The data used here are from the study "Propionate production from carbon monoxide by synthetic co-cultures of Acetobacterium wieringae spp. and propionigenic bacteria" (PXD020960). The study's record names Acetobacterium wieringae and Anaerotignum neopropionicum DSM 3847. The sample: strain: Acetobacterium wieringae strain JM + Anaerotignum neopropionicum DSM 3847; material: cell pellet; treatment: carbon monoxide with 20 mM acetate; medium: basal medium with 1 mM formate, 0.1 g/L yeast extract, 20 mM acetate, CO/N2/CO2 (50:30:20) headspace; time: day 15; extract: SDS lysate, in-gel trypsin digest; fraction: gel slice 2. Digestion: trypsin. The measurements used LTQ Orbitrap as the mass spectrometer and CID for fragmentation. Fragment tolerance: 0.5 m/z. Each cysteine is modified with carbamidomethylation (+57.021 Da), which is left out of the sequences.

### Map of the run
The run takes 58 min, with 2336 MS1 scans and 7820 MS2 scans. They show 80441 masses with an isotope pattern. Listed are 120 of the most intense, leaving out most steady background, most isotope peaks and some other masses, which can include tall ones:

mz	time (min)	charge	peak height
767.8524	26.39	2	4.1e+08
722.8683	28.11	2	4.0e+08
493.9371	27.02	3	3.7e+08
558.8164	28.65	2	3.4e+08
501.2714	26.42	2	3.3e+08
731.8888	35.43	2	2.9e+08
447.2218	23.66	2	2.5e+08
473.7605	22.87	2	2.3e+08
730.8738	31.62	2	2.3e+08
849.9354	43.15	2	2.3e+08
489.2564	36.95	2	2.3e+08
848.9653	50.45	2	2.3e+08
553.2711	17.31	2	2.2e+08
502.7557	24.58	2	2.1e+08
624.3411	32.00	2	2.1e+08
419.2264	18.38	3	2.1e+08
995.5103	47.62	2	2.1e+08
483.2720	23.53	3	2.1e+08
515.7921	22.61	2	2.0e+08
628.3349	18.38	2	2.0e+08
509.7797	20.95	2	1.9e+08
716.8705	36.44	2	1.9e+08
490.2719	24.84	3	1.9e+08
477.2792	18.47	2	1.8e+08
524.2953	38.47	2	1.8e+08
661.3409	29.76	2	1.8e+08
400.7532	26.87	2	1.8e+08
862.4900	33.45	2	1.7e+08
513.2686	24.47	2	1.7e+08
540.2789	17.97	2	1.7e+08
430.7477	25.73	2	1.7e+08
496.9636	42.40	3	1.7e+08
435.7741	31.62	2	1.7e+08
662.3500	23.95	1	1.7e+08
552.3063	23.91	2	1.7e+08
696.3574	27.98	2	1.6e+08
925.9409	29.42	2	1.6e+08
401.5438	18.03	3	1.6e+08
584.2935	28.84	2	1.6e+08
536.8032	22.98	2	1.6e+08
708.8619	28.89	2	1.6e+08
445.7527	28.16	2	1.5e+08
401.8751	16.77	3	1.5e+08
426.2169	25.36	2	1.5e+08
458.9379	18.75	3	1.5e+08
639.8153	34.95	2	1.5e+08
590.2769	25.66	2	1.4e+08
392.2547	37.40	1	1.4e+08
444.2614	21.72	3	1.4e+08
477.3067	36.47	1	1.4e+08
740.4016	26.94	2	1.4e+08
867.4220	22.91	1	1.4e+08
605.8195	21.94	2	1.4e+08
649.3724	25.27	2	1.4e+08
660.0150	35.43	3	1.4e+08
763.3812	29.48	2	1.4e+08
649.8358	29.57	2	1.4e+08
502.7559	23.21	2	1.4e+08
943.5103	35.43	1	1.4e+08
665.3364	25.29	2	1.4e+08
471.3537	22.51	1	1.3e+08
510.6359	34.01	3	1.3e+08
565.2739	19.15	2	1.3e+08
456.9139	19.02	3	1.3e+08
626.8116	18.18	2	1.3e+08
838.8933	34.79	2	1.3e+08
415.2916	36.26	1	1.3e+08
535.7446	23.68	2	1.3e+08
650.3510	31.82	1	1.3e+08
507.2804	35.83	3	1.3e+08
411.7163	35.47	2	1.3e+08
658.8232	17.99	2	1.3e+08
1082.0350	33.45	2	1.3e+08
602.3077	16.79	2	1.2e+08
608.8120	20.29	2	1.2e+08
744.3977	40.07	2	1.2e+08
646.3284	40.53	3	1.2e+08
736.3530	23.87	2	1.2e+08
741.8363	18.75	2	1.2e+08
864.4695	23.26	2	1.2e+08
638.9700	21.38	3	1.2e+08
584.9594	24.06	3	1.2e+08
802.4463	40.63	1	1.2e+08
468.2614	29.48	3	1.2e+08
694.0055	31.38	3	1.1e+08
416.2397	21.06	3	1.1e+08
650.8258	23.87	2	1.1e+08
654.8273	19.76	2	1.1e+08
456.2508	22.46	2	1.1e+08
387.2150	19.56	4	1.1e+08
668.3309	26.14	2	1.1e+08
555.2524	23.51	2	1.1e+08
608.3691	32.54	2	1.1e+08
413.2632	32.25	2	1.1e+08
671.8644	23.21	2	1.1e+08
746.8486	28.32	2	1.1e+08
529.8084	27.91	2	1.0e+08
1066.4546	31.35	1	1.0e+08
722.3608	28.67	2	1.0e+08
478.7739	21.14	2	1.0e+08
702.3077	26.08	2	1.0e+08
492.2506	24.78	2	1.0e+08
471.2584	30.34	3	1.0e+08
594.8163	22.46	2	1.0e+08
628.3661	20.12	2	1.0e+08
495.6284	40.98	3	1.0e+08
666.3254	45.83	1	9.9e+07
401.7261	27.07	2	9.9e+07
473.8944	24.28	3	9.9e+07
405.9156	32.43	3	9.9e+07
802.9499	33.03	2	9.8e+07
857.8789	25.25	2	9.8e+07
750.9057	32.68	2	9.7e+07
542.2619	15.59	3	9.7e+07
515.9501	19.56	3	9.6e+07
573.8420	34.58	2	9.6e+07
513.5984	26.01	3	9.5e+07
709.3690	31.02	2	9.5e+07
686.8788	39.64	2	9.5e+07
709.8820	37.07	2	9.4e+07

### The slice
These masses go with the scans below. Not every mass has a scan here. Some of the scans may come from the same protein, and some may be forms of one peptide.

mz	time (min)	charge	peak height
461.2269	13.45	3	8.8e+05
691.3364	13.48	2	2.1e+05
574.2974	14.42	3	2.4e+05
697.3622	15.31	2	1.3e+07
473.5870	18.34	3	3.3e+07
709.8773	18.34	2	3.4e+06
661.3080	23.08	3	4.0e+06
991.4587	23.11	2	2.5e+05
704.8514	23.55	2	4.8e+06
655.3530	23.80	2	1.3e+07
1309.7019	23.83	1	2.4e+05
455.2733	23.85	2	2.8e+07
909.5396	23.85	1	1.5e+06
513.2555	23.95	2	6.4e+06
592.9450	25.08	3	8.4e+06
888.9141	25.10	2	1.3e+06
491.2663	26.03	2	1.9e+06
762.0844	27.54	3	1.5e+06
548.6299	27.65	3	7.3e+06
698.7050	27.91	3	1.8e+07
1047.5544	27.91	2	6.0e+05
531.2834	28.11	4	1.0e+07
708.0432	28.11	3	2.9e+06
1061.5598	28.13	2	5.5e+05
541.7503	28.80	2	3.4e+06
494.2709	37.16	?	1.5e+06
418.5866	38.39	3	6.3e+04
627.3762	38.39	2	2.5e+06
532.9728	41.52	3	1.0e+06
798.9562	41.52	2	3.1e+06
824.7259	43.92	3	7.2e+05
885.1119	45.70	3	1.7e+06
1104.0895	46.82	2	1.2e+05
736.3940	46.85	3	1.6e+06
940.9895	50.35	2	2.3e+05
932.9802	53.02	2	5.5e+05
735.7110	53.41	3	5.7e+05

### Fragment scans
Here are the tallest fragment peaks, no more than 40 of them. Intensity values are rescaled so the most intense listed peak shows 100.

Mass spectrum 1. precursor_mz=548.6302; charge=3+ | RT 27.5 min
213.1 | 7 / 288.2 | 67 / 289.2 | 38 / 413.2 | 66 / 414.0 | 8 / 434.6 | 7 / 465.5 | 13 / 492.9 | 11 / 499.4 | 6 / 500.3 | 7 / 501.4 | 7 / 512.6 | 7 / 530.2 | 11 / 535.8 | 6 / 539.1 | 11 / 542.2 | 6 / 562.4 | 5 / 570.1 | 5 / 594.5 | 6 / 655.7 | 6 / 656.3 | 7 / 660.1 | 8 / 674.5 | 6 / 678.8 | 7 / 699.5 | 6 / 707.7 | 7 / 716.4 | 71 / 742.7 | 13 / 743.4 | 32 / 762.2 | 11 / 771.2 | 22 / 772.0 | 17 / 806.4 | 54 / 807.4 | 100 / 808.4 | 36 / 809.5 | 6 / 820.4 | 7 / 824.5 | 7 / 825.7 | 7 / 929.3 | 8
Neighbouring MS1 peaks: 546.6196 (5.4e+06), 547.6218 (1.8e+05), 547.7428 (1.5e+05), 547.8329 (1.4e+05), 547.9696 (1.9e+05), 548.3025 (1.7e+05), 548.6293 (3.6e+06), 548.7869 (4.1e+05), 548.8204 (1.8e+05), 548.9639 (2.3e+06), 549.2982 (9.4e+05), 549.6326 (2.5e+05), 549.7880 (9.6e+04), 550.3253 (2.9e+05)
ID: no reliable match

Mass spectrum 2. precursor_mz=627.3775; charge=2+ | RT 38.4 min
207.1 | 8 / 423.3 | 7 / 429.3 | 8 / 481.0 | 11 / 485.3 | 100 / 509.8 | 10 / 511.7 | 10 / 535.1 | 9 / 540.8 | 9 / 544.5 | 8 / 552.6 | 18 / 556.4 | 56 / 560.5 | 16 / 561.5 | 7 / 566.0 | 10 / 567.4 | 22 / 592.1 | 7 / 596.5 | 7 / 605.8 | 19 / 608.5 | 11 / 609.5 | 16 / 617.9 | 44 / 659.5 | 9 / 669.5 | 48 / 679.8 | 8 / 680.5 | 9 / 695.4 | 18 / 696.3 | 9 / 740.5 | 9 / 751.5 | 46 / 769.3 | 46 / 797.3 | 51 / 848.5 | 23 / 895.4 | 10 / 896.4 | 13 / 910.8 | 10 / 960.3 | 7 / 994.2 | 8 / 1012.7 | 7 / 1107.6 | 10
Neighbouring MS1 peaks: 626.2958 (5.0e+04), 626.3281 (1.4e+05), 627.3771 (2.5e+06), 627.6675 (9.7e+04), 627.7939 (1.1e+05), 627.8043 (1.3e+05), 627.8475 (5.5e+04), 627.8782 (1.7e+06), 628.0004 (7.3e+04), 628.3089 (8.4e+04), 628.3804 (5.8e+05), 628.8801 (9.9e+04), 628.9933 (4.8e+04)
ID: ELTIGALAPQLK
Reliability: 99%
Matched peaks:
429.3: a4
485.3: y4
556.4: y5
567.4: b6-H2O
617.9: prec-H2O++
669.5: y6
680.5: b7-H2O
740.5: y7
751.5: b8-H2O
769.3: b8
797.3: y8
848.5: b9-H2O
910.8: y9
1107.6: b11

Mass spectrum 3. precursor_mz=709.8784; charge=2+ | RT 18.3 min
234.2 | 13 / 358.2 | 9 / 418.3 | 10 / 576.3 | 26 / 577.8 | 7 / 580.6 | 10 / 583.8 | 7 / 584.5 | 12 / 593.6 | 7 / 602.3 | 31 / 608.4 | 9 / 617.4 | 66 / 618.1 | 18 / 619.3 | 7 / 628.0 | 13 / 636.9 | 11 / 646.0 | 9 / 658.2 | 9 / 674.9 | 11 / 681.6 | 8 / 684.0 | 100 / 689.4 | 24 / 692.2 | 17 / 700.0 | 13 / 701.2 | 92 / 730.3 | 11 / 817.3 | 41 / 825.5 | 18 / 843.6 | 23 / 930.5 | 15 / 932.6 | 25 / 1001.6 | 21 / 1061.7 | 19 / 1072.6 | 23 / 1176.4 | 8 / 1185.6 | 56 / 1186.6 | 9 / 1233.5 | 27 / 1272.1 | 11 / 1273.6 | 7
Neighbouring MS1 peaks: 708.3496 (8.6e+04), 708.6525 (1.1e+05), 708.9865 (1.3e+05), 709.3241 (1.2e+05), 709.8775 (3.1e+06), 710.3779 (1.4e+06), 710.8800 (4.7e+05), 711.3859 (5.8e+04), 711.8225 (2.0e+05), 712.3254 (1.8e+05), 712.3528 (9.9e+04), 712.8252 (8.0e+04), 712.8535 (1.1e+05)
ID: GKGDEDKLSAALSK
Reliability: 99%
Matched peaks:
234.2: y2
358.2: b4
418.3: y4
576.3: y6
593.6: b12++
602.3: b6
608.4: y12-H2O++
617.4: y12++
636.9: b13++
681.6: y13++
689.4: y7
701.2: prec-H2O++
730.3: b7
817.3: y8
825.5: b8-H2O
843.6: b8
930.5: b9
932.6: y9
1001.6: b10
1061.7: y10
1072.6: b11
1185.6: b12
1186.6: b12 13C
1233.5: y12

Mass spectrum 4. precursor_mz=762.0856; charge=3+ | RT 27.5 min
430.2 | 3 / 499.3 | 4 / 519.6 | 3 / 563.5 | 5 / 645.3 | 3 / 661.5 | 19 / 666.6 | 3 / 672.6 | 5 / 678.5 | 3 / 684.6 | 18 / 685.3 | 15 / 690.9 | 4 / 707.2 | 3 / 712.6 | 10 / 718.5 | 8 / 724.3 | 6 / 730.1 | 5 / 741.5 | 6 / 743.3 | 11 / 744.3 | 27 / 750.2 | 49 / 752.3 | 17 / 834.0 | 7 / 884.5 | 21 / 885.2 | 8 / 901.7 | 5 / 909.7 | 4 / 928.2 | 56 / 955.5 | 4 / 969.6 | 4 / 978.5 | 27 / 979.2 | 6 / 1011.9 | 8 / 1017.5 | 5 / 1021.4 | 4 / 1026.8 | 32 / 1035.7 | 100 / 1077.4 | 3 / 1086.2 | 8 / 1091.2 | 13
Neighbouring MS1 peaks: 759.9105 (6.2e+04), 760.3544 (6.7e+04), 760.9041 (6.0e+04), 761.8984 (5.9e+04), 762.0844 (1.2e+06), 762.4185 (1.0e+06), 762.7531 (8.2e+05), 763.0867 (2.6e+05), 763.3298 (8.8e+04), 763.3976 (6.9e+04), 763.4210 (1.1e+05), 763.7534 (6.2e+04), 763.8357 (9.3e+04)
ID: LTNTSTQDTLATKENPIVIPK
Reliability: 99%
Matched peaks:
430.2: b4
499.3: b5-H2O
666.6: y6
712.6: y13++
718.5: y20-H2O+++ or a7
744.3: b14-H2O++ or b14-NH3++
834.0: y15++
884.5: y16++
909.7: y8
928.2: y17++
978.5: y18++
1026.8: y19-H2O++
1035.7: y19++
1086.2: y20++

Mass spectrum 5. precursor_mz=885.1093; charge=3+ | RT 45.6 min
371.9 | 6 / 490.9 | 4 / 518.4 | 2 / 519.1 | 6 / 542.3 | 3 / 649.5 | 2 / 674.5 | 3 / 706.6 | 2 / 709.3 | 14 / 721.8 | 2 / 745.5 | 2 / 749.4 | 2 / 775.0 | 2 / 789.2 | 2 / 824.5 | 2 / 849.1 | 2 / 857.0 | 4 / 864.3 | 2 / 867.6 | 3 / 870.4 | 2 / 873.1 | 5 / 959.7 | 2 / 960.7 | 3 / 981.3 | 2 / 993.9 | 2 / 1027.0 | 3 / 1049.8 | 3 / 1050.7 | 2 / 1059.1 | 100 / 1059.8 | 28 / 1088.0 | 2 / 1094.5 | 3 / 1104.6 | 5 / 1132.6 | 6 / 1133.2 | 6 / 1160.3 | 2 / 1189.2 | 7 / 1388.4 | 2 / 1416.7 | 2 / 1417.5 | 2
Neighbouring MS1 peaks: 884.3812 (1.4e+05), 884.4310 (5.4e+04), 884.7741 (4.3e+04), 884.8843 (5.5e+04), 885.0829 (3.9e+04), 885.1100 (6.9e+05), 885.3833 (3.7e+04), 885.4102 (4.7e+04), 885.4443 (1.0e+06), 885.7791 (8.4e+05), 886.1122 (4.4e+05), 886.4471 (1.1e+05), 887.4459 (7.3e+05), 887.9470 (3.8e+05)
ID: EM[Oxidation]LFPTSAIAGM[Oxidation]GLDKDVALITDGR
Reliability: 90%
Matched peaks:
674.5: y6
745.5: y7
789.2: y15++
824.5: y16++
959.7: y9
1059.1: y21++
1132.6: y22++
1189.2: y23++

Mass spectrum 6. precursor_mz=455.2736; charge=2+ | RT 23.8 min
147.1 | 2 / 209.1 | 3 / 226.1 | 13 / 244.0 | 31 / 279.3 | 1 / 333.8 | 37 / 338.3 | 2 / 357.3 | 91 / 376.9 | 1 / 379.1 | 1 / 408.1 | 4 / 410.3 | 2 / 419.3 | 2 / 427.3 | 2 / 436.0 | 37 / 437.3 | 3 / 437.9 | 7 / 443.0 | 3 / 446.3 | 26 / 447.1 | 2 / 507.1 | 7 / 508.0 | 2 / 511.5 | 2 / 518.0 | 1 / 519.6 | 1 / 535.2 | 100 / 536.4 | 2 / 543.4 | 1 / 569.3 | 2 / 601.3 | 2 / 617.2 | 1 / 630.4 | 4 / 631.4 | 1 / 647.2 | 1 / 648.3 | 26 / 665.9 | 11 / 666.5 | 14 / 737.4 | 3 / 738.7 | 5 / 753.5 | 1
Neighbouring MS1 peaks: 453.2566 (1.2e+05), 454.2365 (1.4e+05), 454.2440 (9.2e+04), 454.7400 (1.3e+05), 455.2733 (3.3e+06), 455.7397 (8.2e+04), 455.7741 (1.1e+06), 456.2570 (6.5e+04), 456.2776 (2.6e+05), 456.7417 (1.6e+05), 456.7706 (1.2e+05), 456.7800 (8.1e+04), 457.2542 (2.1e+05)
ID: ENPIVIPK
Reliability: 98%
Matched peaks:
226.1: b2-H2O or y2-H2O
244.0: b2 or y2
333.8: y6++
357.3: y3
437.3: b4-NH3
446.3: prec-H2O++
535.2: b5-H2O
569.3: y5
648.3: b6-H2O
666.5: y6

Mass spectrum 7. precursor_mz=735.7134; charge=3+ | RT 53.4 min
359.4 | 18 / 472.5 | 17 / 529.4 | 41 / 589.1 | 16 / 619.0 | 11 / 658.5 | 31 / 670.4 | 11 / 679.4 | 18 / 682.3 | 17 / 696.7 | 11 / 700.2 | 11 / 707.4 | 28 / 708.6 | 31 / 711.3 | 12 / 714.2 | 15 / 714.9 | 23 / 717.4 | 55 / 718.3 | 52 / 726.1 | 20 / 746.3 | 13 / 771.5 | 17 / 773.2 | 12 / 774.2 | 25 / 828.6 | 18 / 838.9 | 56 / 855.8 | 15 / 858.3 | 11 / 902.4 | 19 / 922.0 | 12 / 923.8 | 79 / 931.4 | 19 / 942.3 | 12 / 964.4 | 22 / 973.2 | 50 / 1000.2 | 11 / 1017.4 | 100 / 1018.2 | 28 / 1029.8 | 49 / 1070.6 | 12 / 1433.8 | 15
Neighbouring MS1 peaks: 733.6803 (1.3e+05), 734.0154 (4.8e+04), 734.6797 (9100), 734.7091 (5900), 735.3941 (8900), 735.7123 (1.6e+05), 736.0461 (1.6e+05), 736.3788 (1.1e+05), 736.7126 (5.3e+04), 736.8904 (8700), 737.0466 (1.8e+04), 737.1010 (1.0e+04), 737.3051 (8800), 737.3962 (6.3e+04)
ID: RPYQIISDSSCDIAPELIK
Reliability: 60%
Matched peaks:
658.5: b5
670.4: y6
771.5: b6
774.2: y14++
858.3: b7
973.2: b17++ or b8
1029.8: b18++

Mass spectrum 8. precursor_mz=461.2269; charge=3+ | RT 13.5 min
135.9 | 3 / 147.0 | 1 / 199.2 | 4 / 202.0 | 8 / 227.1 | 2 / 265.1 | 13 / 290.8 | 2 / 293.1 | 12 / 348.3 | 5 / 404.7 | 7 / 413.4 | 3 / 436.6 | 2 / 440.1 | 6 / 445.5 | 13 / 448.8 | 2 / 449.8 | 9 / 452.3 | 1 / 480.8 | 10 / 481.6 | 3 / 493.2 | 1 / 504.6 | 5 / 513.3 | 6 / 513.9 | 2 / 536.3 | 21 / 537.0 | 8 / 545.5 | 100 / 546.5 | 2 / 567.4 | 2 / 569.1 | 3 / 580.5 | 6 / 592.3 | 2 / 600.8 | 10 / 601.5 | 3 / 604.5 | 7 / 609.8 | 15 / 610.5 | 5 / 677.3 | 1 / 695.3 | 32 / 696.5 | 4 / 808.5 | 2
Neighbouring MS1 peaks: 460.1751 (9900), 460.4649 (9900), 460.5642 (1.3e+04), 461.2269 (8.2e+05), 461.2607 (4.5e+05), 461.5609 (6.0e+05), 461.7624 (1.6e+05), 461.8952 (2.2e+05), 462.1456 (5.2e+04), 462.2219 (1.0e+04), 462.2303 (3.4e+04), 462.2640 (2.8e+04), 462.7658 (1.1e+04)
ID: YEEAPM[Oxidation]EIQKK
Reliability: 99%
Matched peaks:
202.0: y3++
265.1: a2 or y6+++
293.1: b2
445.5: y7++
480.8: y8++
493.2: b4
536.3: y9-H2O++
545.5: y9++
600.8: y10-H2O++

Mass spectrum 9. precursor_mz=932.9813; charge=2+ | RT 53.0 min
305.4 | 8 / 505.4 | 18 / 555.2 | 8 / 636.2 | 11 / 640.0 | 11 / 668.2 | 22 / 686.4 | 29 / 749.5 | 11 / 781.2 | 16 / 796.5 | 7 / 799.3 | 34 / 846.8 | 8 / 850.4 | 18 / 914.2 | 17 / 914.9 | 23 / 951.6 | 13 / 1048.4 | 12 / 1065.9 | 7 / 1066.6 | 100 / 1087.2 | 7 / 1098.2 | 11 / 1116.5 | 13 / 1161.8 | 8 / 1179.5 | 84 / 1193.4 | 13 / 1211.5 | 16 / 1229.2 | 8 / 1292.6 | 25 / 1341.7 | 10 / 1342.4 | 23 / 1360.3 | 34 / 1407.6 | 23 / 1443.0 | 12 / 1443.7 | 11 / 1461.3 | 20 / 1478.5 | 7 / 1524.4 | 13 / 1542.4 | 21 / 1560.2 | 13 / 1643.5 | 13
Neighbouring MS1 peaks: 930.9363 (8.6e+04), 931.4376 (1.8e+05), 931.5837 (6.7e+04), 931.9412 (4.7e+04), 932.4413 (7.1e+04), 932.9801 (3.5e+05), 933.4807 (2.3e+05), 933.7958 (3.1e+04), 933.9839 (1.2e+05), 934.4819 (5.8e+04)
ID: SLADADLIDTTLMTVTGK
Reliability: 99%
Matched peaks:
305.4: y3
505.4: y5
555.2: b6-H2O
636.2: y6
668.2: b7-H2O
686.4: b7
749.5: y7
781.2: b8-H2O
799.3: b8
850.4: y8
914.2: b9
951.6: y9
1048.4: y10-H2O
1066.6: y10
1116.5: b11
1161.8: y11-H2O
1179.5: y11
1211.5: b12-H2O
1292.6: y12
1342.4: b13-H2O
1360.3: b13
1407.6: y13
1443.7: b14-H2O
1478.5: y14

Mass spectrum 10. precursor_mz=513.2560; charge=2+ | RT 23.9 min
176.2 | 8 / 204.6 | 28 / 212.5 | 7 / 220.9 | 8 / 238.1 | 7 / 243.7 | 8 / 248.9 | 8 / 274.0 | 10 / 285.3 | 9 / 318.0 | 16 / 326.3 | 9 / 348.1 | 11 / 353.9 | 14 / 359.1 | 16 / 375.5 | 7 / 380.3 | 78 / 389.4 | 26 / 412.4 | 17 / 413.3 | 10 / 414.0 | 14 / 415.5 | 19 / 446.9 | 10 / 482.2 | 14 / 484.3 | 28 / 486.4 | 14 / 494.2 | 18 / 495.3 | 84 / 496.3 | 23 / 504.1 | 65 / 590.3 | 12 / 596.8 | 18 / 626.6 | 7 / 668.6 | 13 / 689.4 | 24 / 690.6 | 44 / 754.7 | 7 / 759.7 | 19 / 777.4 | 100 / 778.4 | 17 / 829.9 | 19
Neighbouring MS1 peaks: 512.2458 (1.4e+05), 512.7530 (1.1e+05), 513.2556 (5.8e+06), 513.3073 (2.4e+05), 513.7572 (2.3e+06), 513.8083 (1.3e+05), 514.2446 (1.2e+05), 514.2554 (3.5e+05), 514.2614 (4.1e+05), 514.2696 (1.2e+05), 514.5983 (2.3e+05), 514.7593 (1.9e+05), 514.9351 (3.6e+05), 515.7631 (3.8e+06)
ID: FTSPAFEAR
Reliability: 40%
Matched peaks:
248.9: b2
375.5: y3
380.3: y7-H2O++
389.4: y7++
486.4: b5-H2O
690.6: y6
777.4: y7
778.4: y7 13C

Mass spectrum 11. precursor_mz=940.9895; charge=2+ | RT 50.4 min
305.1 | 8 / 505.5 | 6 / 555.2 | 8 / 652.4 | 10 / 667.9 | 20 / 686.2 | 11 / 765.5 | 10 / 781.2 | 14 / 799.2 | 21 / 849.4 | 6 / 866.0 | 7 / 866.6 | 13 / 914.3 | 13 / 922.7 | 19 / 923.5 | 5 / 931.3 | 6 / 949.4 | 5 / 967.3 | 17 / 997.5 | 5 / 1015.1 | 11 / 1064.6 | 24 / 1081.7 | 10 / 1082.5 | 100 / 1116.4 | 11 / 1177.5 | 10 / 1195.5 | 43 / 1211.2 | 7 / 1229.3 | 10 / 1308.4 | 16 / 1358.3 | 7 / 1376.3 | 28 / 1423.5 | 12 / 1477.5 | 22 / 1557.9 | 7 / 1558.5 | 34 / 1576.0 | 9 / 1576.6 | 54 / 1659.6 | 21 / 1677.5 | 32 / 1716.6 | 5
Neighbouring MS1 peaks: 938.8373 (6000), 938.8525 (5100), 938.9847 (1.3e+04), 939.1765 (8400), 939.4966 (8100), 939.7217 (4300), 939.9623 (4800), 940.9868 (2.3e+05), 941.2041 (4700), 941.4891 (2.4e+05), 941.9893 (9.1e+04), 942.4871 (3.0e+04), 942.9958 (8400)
Compared with scan 9, this peptide measures about 16.02 Da heavier. Recurring here: scan 9's b7, b8, b9, b11 and y3. Moved by the same mass: scan 9's b13 to 1376.3, y6 to 652.4, y7 to 765.5, y8 to 866.6, y9 to 967.3.
ID: SLADADLIDTTLM[Oxidation]TVTGK
Reliability: 90%
Matched peaks:
305.1: y3
555.2: b6-H2O
652.4: y6
667.9: b7-H2O
686.2: b7
765.5: y7
781.2: b8-H2O
799.2: b8
849.4: y8-NH3
866.6: y8
914.3: b9
949.4: y9-H2O
967.3: y9
997.5: b10-H2O
1082.5: y10
1116.4: b11
1177.5: y11-H2O
1195.5: y11
1211.2: b12-H2O
1229.3: b12
1308.4: y12
1358.3: b13-H2O
1376.3: b13
1423.5: y13
1477.5: b14
1558.5: b15-H2O
1576.6: b15
1659.6: b16-H2O
1677.5: b16
1716.6: b17-H2O

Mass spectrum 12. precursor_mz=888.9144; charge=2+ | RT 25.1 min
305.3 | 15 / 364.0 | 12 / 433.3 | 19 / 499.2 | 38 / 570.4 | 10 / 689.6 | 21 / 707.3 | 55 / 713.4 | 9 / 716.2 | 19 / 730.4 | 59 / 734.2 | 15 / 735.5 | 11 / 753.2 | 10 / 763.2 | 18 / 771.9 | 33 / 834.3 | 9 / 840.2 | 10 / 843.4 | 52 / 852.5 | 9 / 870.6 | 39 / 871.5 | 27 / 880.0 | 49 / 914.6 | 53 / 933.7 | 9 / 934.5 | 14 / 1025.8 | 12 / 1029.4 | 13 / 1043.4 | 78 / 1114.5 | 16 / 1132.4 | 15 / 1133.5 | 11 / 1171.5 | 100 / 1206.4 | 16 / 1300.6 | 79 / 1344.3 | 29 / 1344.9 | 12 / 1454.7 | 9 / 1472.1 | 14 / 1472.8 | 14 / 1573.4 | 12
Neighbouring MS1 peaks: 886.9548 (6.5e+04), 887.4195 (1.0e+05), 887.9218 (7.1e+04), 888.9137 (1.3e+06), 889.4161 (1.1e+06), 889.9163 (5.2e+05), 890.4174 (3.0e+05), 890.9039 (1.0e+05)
ID: YAELEGAEAICHGATGK
Reliability: 99%
Matched peaks:
305.3: y3
364.0: b3
433.3: y5
570.4: y6
707.3: y14++
713.4: y7-NH3
716.2: b7-H2O
730.4: y7
734.2: b7
771.9: y15++
843.4: y8
880.0: prec-H2O++
914.6: y9
934.5: b9
1029.4: b10-H2O
1043.4: y10
1114.5: y11
1171.5: y12
1300.6: y13
1454.7: b14-H2O
1472.8: b14

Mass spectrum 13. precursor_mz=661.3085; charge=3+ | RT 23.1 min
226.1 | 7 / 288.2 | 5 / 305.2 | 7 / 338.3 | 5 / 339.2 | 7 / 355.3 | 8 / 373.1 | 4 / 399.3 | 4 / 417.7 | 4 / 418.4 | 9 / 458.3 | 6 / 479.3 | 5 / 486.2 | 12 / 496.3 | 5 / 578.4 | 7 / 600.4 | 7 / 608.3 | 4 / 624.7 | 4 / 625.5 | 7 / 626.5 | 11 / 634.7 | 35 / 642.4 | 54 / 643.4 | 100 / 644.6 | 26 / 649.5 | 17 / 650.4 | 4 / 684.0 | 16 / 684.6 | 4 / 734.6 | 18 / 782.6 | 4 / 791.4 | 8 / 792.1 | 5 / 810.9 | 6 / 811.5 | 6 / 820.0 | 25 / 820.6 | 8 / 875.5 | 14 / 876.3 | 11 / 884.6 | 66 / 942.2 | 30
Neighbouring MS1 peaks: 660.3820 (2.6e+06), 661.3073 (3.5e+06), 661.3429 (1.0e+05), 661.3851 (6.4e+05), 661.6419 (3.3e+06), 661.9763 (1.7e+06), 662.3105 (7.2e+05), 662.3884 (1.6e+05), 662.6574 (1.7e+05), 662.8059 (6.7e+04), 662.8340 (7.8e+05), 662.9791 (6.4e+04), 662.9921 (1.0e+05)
ID: VDEGNTVSDYEAEEIRR
Reliability: 90%
Matched peaks:
373.1: a4
634.7: y10++
684.0: y11++
734.6: y12++
791.4: y13++
810.9: y14-H2O++
820.0: y14++
875.5: y15-H2O++
884.6: y15++
942.2: y16++

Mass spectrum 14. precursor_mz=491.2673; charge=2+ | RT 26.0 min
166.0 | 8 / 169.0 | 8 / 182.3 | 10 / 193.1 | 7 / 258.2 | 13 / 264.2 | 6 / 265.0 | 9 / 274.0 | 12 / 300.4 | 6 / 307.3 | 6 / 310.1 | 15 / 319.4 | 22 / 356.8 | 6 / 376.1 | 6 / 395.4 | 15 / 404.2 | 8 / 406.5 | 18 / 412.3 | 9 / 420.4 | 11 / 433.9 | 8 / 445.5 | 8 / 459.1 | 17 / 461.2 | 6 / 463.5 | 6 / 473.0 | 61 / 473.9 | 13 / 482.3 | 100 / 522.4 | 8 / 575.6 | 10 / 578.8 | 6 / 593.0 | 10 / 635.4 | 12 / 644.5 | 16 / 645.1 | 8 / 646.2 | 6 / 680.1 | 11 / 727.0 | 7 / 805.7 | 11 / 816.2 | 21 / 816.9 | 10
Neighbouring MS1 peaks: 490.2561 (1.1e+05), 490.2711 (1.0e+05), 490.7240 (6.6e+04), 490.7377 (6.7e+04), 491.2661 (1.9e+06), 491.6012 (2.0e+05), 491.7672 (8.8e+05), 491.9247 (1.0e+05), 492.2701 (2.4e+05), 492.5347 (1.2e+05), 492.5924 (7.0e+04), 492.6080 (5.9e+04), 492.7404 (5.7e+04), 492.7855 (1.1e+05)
ID: VGTTTDKIF
Reliability: 90%
Matched peaks:
166.0: y1
258.2: b3
482.3: prec-H2O++
522.4: y4

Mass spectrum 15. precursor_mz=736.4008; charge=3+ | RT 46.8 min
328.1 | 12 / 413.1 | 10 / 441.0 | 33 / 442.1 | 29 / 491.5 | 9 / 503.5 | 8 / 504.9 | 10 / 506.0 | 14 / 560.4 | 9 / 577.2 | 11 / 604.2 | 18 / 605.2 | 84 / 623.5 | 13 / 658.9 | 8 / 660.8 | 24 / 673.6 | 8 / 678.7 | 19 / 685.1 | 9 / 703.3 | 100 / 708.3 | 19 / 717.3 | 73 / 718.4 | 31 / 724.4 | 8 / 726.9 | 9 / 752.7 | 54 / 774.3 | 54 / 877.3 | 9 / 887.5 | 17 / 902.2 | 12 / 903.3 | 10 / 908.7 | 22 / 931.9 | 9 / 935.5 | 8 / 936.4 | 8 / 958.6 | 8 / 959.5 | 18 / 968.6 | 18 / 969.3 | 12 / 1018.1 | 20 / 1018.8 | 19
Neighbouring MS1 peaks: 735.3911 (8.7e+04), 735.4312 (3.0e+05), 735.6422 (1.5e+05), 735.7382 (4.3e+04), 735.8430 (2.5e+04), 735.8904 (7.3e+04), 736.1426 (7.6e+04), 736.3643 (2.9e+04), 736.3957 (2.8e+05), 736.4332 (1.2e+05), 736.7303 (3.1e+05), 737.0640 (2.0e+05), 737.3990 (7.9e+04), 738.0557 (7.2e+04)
ID: ELAGSHGLDLITLIAPTSQDR
Reliability: 90%
Matched peaks:
441.0: b9++
577.2: b6-H2O
604.2: b12++
660.8: b13++
703.3: y6
717.3: b14++
752.7: b15++
774.3: y7
887.5: y8
959.5: b19++

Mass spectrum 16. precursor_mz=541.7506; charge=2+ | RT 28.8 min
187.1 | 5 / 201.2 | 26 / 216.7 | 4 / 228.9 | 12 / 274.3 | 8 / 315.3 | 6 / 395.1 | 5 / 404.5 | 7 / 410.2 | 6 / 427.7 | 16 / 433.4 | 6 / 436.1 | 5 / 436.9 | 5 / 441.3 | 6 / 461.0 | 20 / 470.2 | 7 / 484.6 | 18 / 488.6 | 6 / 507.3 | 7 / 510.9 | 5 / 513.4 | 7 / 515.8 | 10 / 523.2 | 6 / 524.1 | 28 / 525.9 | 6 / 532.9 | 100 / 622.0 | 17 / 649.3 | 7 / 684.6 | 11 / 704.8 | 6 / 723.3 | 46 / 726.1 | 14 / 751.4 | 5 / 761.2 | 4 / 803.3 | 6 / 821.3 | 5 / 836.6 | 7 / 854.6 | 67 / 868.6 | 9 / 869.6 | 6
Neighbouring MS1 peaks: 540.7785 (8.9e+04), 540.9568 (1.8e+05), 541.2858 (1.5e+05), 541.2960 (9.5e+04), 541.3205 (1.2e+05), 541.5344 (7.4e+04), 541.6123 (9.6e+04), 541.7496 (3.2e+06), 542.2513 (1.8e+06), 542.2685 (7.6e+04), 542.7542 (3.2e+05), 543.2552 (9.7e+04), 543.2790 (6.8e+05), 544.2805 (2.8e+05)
ID: DIMTDANFR
Reliability: 99%
Matched peaks:
201.2: a2
228.9: b2
427.7: y7++
436.1: y3
461.0: b4
484.6: y8++
507.3: y4
532.9: prec-H2O++
622.0: y5
723.3: y6
761.2: b7
854.6: y7

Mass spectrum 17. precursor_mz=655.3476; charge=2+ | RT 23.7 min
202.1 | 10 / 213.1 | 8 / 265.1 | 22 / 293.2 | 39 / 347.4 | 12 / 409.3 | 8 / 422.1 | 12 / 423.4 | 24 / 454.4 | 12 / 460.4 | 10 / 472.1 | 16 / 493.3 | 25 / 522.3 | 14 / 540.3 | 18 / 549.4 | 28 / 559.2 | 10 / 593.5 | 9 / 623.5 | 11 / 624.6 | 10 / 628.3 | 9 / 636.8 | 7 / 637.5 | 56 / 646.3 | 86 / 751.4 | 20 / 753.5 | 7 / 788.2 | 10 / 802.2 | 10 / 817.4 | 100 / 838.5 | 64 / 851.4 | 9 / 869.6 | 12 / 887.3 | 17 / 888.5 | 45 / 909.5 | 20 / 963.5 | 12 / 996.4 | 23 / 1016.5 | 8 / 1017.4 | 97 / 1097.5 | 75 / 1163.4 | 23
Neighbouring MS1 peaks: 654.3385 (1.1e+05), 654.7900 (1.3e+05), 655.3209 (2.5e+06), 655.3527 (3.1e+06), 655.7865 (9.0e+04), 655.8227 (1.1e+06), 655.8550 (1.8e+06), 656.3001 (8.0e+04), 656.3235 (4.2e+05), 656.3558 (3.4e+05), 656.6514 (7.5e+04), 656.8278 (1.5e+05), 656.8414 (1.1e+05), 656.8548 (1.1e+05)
ID: LVTSASTGAVFEK
Reliability: 90%
Matched peaks:
213.1: b2
423.4: y3
454.4: b5-H2O
472.1: b5
522.3: y4
540.3: y11-H2O++
549.4: y11++
559.2: b6
593.5: y5
646.3: prec-H2O++
751.4: y7
788.2: b9
838.5: y8
869.6: b10-H2O
887.3: b10
909.5: y9
996.4: y10
1016.5: b11-H2O
1097.5: y11
1163.4: b12

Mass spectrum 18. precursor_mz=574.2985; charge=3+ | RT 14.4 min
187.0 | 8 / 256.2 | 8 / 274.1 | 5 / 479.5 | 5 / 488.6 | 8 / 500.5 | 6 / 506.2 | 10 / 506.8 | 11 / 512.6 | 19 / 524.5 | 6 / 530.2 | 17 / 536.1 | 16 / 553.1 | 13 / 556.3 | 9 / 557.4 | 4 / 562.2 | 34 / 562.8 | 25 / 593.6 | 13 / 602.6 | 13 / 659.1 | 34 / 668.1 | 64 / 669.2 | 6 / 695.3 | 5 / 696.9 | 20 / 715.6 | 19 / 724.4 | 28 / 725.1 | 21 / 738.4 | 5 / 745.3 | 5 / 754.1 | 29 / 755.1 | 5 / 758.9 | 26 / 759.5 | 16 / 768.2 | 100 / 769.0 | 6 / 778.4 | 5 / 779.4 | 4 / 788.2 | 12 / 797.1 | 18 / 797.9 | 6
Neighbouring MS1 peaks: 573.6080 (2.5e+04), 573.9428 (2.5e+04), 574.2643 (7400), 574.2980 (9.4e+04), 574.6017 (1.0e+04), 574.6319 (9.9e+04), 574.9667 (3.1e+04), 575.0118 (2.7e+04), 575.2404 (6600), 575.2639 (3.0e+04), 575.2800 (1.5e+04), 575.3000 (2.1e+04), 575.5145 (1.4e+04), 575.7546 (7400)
ID: not identified

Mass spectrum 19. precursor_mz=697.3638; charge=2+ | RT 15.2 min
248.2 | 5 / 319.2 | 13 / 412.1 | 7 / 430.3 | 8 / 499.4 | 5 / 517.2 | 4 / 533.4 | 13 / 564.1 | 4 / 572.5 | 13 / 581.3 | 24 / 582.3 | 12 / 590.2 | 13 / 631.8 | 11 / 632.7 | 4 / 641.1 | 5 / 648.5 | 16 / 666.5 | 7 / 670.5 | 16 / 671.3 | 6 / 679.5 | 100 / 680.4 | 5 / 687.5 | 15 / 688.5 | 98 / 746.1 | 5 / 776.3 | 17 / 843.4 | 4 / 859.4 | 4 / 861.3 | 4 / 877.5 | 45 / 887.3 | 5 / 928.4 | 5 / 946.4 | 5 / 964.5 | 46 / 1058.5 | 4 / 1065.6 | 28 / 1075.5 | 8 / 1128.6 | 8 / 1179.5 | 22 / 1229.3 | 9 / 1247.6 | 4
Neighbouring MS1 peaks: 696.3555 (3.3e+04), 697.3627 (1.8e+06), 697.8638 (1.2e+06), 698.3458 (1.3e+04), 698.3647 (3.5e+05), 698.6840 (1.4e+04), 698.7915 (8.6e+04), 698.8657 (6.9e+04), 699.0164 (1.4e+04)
ID: LTNTSTQDTLATK
Reliability: 99%
Matched peaks:
248.2: y2
319.2: y3
412.1: b4-H2O
430.3: b4
499.4: b5-H2O
517.2: b5
533.4: y5
581.3: y11-H2O++
590.2: y11++ or a6
631.8: y12-H2O++
641.1: y12++
648.5: y6
688.5: prec-H2O++
776.3: y7
843.4: b8-H2O
859.4: y8-H2O
861.3: b8
877.5: y8
946.4: y9-H2O
964.5: y9
1058.5: b10-NH3
1065.6: y10
1075.5: b10
1128.6: b11-H2O
1179.5: y11
1247.6: b12

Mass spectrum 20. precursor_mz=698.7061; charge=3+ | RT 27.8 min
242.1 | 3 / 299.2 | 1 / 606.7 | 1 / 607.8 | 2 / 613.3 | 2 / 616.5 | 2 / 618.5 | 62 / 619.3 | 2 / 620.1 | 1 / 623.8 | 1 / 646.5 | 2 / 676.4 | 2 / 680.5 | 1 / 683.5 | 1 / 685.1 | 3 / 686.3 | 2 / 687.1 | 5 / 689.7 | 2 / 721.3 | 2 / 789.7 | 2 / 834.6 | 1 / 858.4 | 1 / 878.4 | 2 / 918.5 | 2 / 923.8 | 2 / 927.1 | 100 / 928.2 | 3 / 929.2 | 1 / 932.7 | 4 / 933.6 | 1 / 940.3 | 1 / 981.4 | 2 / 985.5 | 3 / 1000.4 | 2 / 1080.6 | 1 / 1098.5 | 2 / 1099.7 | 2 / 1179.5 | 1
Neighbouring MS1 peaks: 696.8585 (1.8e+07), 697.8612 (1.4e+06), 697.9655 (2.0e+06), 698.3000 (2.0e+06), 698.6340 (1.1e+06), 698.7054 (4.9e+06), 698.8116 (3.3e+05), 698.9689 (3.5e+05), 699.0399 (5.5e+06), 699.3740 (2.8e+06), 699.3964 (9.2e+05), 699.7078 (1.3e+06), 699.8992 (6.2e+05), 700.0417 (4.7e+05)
ID: LQPCQVPADKVDQVEVLR
Reliability: 90%
Matched peaks:
242.1: b2
618.5: y16+++
685.1: y12++
927.1: y16++

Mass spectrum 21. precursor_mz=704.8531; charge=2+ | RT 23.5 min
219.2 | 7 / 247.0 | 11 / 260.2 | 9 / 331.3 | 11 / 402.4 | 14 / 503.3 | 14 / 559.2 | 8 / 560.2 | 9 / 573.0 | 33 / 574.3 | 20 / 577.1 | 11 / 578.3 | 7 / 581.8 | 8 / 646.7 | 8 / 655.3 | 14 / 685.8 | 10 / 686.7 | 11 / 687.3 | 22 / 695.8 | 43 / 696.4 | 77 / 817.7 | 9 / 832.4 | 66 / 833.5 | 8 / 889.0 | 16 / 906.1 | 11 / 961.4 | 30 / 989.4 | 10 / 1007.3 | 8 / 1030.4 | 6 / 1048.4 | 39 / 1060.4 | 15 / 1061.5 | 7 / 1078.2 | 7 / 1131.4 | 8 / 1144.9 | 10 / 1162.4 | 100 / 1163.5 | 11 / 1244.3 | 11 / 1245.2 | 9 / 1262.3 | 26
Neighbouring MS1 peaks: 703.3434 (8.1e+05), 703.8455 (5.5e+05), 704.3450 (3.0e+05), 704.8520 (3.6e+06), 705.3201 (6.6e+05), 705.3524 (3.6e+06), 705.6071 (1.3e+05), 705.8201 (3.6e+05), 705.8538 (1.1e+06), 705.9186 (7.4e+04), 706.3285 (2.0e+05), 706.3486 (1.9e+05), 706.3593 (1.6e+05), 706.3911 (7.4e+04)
ID: VFNSEEEATAAIK
Reliability: 99%
Matched peaks:
219.2: a2
247.0: b2
260.2: y2
331.3: y3
402.4: y4
503.3: y5
559.2: b5-H2O
560.2: b5-NH3
573.0: y11-H2O++
574.3: y6
577.1: b5
581.8: y11++
655.3: y12++
695.8: prec-H2O++
832.4: y8
833.5: y8 13C
906.1: b8
961.4: y9
989.4: b9-H2O
1007.3: b9
1030.4: y10-H2O
1048.4: y10
1060.4: b10-H2O
1078.2: b10
1131.4: b11-H2O
1162.4: y11
1163.5: y11 13C
1262.3: b12

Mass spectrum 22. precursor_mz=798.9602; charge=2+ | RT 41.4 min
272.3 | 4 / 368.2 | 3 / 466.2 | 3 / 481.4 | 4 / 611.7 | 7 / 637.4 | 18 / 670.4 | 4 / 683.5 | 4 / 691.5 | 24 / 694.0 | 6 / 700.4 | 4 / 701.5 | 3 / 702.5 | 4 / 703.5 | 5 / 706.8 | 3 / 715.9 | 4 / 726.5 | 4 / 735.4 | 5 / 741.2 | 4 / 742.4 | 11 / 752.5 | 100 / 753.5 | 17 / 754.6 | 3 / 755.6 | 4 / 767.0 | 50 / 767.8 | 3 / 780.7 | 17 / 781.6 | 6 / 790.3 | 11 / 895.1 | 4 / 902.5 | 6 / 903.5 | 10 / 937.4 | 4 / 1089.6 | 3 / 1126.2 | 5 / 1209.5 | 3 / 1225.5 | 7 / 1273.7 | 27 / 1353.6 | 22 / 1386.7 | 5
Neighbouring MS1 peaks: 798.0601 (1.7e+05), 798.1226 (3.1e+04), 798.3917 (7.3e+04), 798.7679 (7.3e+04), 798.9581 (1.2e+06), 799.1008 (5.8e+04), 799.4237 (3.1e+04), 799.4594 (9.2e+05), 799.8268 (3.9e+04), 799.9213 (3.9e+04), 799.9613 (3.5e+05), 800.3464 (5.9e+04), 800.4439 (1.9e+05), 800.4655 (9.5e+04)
ID: LPLPSSVLSM[Oxidation]AIQPK
Reliability: 99%
Matched peaks:
637.4: y12++
694.0: y13++
703.5: y6
742.4: y14++
790.3: y7
903.5: y8
1089.6: y10
1225.5: b12
1273.7: y12
1353.6: b13
1386.7: y13

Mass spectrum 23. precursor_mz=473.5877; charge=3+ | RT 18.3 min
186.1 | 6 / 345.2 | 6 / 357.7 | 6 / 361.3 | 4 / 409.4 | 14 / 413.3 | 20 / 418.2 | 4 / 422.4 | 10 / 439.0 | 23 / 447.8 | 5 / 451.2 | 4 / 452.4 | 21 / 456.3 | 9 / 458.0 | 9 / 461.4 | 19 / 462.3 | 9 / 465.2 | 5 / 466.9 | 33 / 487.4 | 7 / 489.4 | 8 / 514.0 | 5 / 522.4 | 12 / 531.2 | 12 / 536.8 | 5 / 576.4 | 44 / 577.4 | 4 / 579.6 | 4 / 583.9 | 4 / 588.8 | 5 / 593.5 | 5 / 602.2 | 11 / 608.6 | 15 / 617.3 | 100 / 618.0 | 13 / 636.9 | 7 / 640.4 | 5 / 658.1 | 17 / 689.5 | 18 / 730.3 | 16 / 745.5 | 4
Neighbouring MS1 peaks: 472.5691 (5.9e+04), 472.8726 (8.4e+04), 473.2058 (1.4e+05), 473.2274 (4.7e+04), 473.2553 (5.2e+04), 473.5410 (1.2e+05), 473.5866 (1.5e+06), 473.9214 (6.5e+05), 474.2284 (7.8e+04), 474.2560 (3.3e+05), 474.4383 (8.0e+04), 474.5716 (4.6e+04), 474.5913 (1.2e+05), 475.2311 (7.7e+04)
The same neutral mass as scan 3, at another charge and at about the same time. Shared peaks include scan 3's b6, b7, b12++, b13++, y4, y6, y7 and y12++.
ID: GKGDEDKLSAALSK
Reliability: 99%
Matched peaks:
186.1: b2
345.2: y7++
409.4: y8++
413.3: b8-H2O++
418.2: y4
422.4: b8++
466.9: y9++
487.4: b5
489.4: y5
522.4: y10-H2O++
531.2: y10++
536.8: b11++
576.4: y6
577.4: y6 13C
588.8: y11++
593.5: b12++
602.2: b6
608.6: y12-H2O++
617.3: y12++
636.9: b13++
689.5: y7
730.3: b7

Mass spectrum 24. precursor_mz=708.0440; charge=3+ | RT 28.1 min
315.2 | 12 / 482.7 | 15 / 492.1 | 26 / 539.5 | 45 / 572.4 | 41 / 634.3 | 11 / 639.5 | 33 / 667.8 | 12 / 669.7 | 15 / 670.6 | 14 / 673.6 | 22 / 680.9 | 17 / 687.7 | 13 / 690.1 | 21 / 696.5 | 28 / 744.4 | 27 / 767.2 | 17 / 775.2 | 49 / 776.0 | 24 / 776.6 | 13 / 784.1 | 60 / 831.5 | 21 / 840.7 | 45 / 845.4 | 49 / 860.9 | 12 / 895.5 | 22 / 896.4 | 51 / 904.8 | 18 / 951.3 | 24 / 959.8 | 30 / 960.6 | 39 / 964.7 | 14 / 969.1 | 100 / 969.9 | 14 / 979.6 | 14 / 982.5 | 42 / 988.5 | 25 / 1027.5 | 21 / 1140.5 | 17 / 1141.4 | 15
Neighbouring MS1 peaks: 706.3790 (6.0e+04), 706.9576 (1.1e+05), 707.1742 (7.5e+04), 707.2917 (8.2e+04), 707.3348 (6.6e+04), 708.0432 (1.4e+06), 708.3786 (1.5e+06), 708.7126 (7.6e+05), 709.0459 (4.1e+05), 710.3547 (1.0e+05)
ID: GKEQIEVNELHTGDIGALAK
Reliability: 99%
Matched peaks:
315.2: b3
482.7: y10-H2O++
492.1: y10++
572.4: y6
639.5: b11++
669.7: y13++
680.9: b12-H2O++
690.1: b12++
744.4: y8
784.1: y15++
831.5: y16-H2O++
840.7: y16++
845.4: y9
860.9: b16++
895.5: y17-H2O++
896.4: b17++
904.8: y17++
969.1: y18++
979.6: b19-H2O++
982.5: y10
988.5: b19++
1027.5: b9
1140.5: b10
1141.4: b10 13C

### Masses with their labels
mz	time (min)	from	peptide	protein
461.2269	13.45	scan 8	YEEAPM[Oxidation]EIQKK	Elongation factor G (A0A136WF04)
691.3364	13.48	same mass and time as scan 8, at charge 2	YEEAPM[Oxidation]EIQKK	Elongation factor G (A0A136WF04)
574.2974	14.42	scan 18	not assigned	-
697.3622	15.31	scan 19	LTNTSTQDTLATK	Elongation factor G (A0A136WF04)
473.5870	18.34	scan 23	GKGDEDKLSAALSK	Elongation factor G (A0A136WF04)
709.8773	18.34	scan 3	GKGDEDKLSAALSK	Elongation factor G (A0A136WF04)
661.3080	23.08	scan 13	VDEGNTVSDYEAEEIRR	Elongation factor G (A0A136WF04)
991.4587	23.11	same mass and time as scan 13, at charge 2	VDEGNTVSDYEAEEIRR	Elongation factor G (A0A136WF04)
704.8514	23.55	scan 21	VFNSEEEATAAIK	ilvD
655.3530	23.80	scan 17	LVTSASTGAVFEK	ilvD
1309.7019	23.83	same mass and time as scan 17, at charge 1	LVTSASTGAVFEK	ilvD
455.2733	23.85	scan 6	ENPIVIPK	Elongation factor G (A0A136WF04)
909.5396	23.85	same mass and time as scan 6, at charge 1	ENPIVIPK	Elongation factor G (A0A136WF04)
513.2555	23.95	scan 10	FTSPAFEAR (only a guess)	Elongation factor G (A0A136WF04), if the peptide is right
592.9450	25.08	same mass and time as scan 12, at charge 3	YAELEGAEAICHGATGK	argG
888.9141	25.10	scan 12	YAELEGAEAICHGATGK	argG
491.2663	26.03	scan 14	VGTTTDKIF	trpA
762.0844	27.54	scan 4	LTNTSTQDTLATKENPIVIPK	Elongation factor G (A0A136WF04)
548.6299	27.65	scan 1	not assigned	-
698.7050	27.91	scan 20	LQPCQVPADKVDQVEVLR	Elongation factor G (A0A136WF04)
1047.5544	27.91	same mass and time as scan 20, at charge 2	LQPCQVPADKVDQVEVLR	Elongation factor G (A0A136WF04)
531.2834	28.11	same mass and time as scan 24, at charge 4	GKEQIEVNELHTGDIGALAK	Elongation factor G (A0A136WF04)
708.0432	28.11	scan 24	GKEQIEVNELHTGDIGALAK	Elongation factor G (A0A136WF04)
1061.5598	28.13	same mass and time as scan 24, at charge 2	GKEQIEVNELHTGDIGALAK	Elongation factor G (A0A136WF04)
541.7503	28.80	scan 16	DIMTDANFR	ilvD
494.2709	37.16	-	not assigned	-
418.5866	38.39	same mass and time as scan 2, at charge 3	ELTIGALAPQLK	argG
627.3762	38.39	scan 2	ELTIGALAPQLK	argG
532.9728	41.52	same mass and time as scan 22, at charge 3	LPLPSSVLSM[Oxidation]AIQPK	Elongation factor G (A0A136WF04)
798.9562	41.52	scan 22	LPLPSSVLSM[Oxidation]AIQPK	Elongation factor G (A0A136WF04)
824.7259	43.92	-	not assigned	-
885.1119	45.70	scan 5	EM[Oxidation]LFPTSAIAGM[Oxidation]GLDKDVALITDGR	ilvD
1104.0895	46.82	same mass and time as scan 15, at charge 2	ELAGSHGLDLITLIAPTSQDR	trpA
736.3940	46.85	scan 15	ELAGSHGLDLITLIAPTSQDR	trpA
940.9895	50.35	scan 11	SLADADLIDTTLM[Oxidation]TVTGK	ilvD
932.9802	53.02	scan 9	SLADADLIDTTLMTVTGK	ilvD
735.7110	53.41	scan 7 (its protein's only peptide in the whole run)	RPYQIISDSSCDIAPELIK (uncertain)	DegV domain-containing protein (A0A136WF96), if the peptide is right (rests on one peptide)

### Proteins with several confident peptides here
- Scans 2 and 12: 2 peptides of Argininosuccinate synthase (argG, A0A1F2PKQ5, Acetobacterium wieringae). These scans cover residues 104-120 and 128-139 of its 405 residues.
- Scans 3, 4, 6, 8, 13, 19, 20, 22, 23 and 24: 9 peptides of Elongation factor G (fusA_1, A0A136WF04, Anaerotignum neopropionicum). These scans cover residues 42-58, 191-208, 355-424 and 671-681 of its 692 residues. Scan 10 may belong here too.
- Scans 5, 9, 11, 16, 17 and 21: 5 peptides of Dihydroxy-acid dehydratase (ilvD, A0A5D0WGX6, Acetobacterium wieringae). These scans cover residues 248-256, 327-344, 406-418, 443-467 and 542-554 of its 554 residues.
- Scans 14 and 15: 2 peptides of Tryptophan synthase alpha chain (trpA, A0A5D0WXX5, Acetobacterium wieringae). These scans cover residues 77-85 and 143-163 of its 264 residues.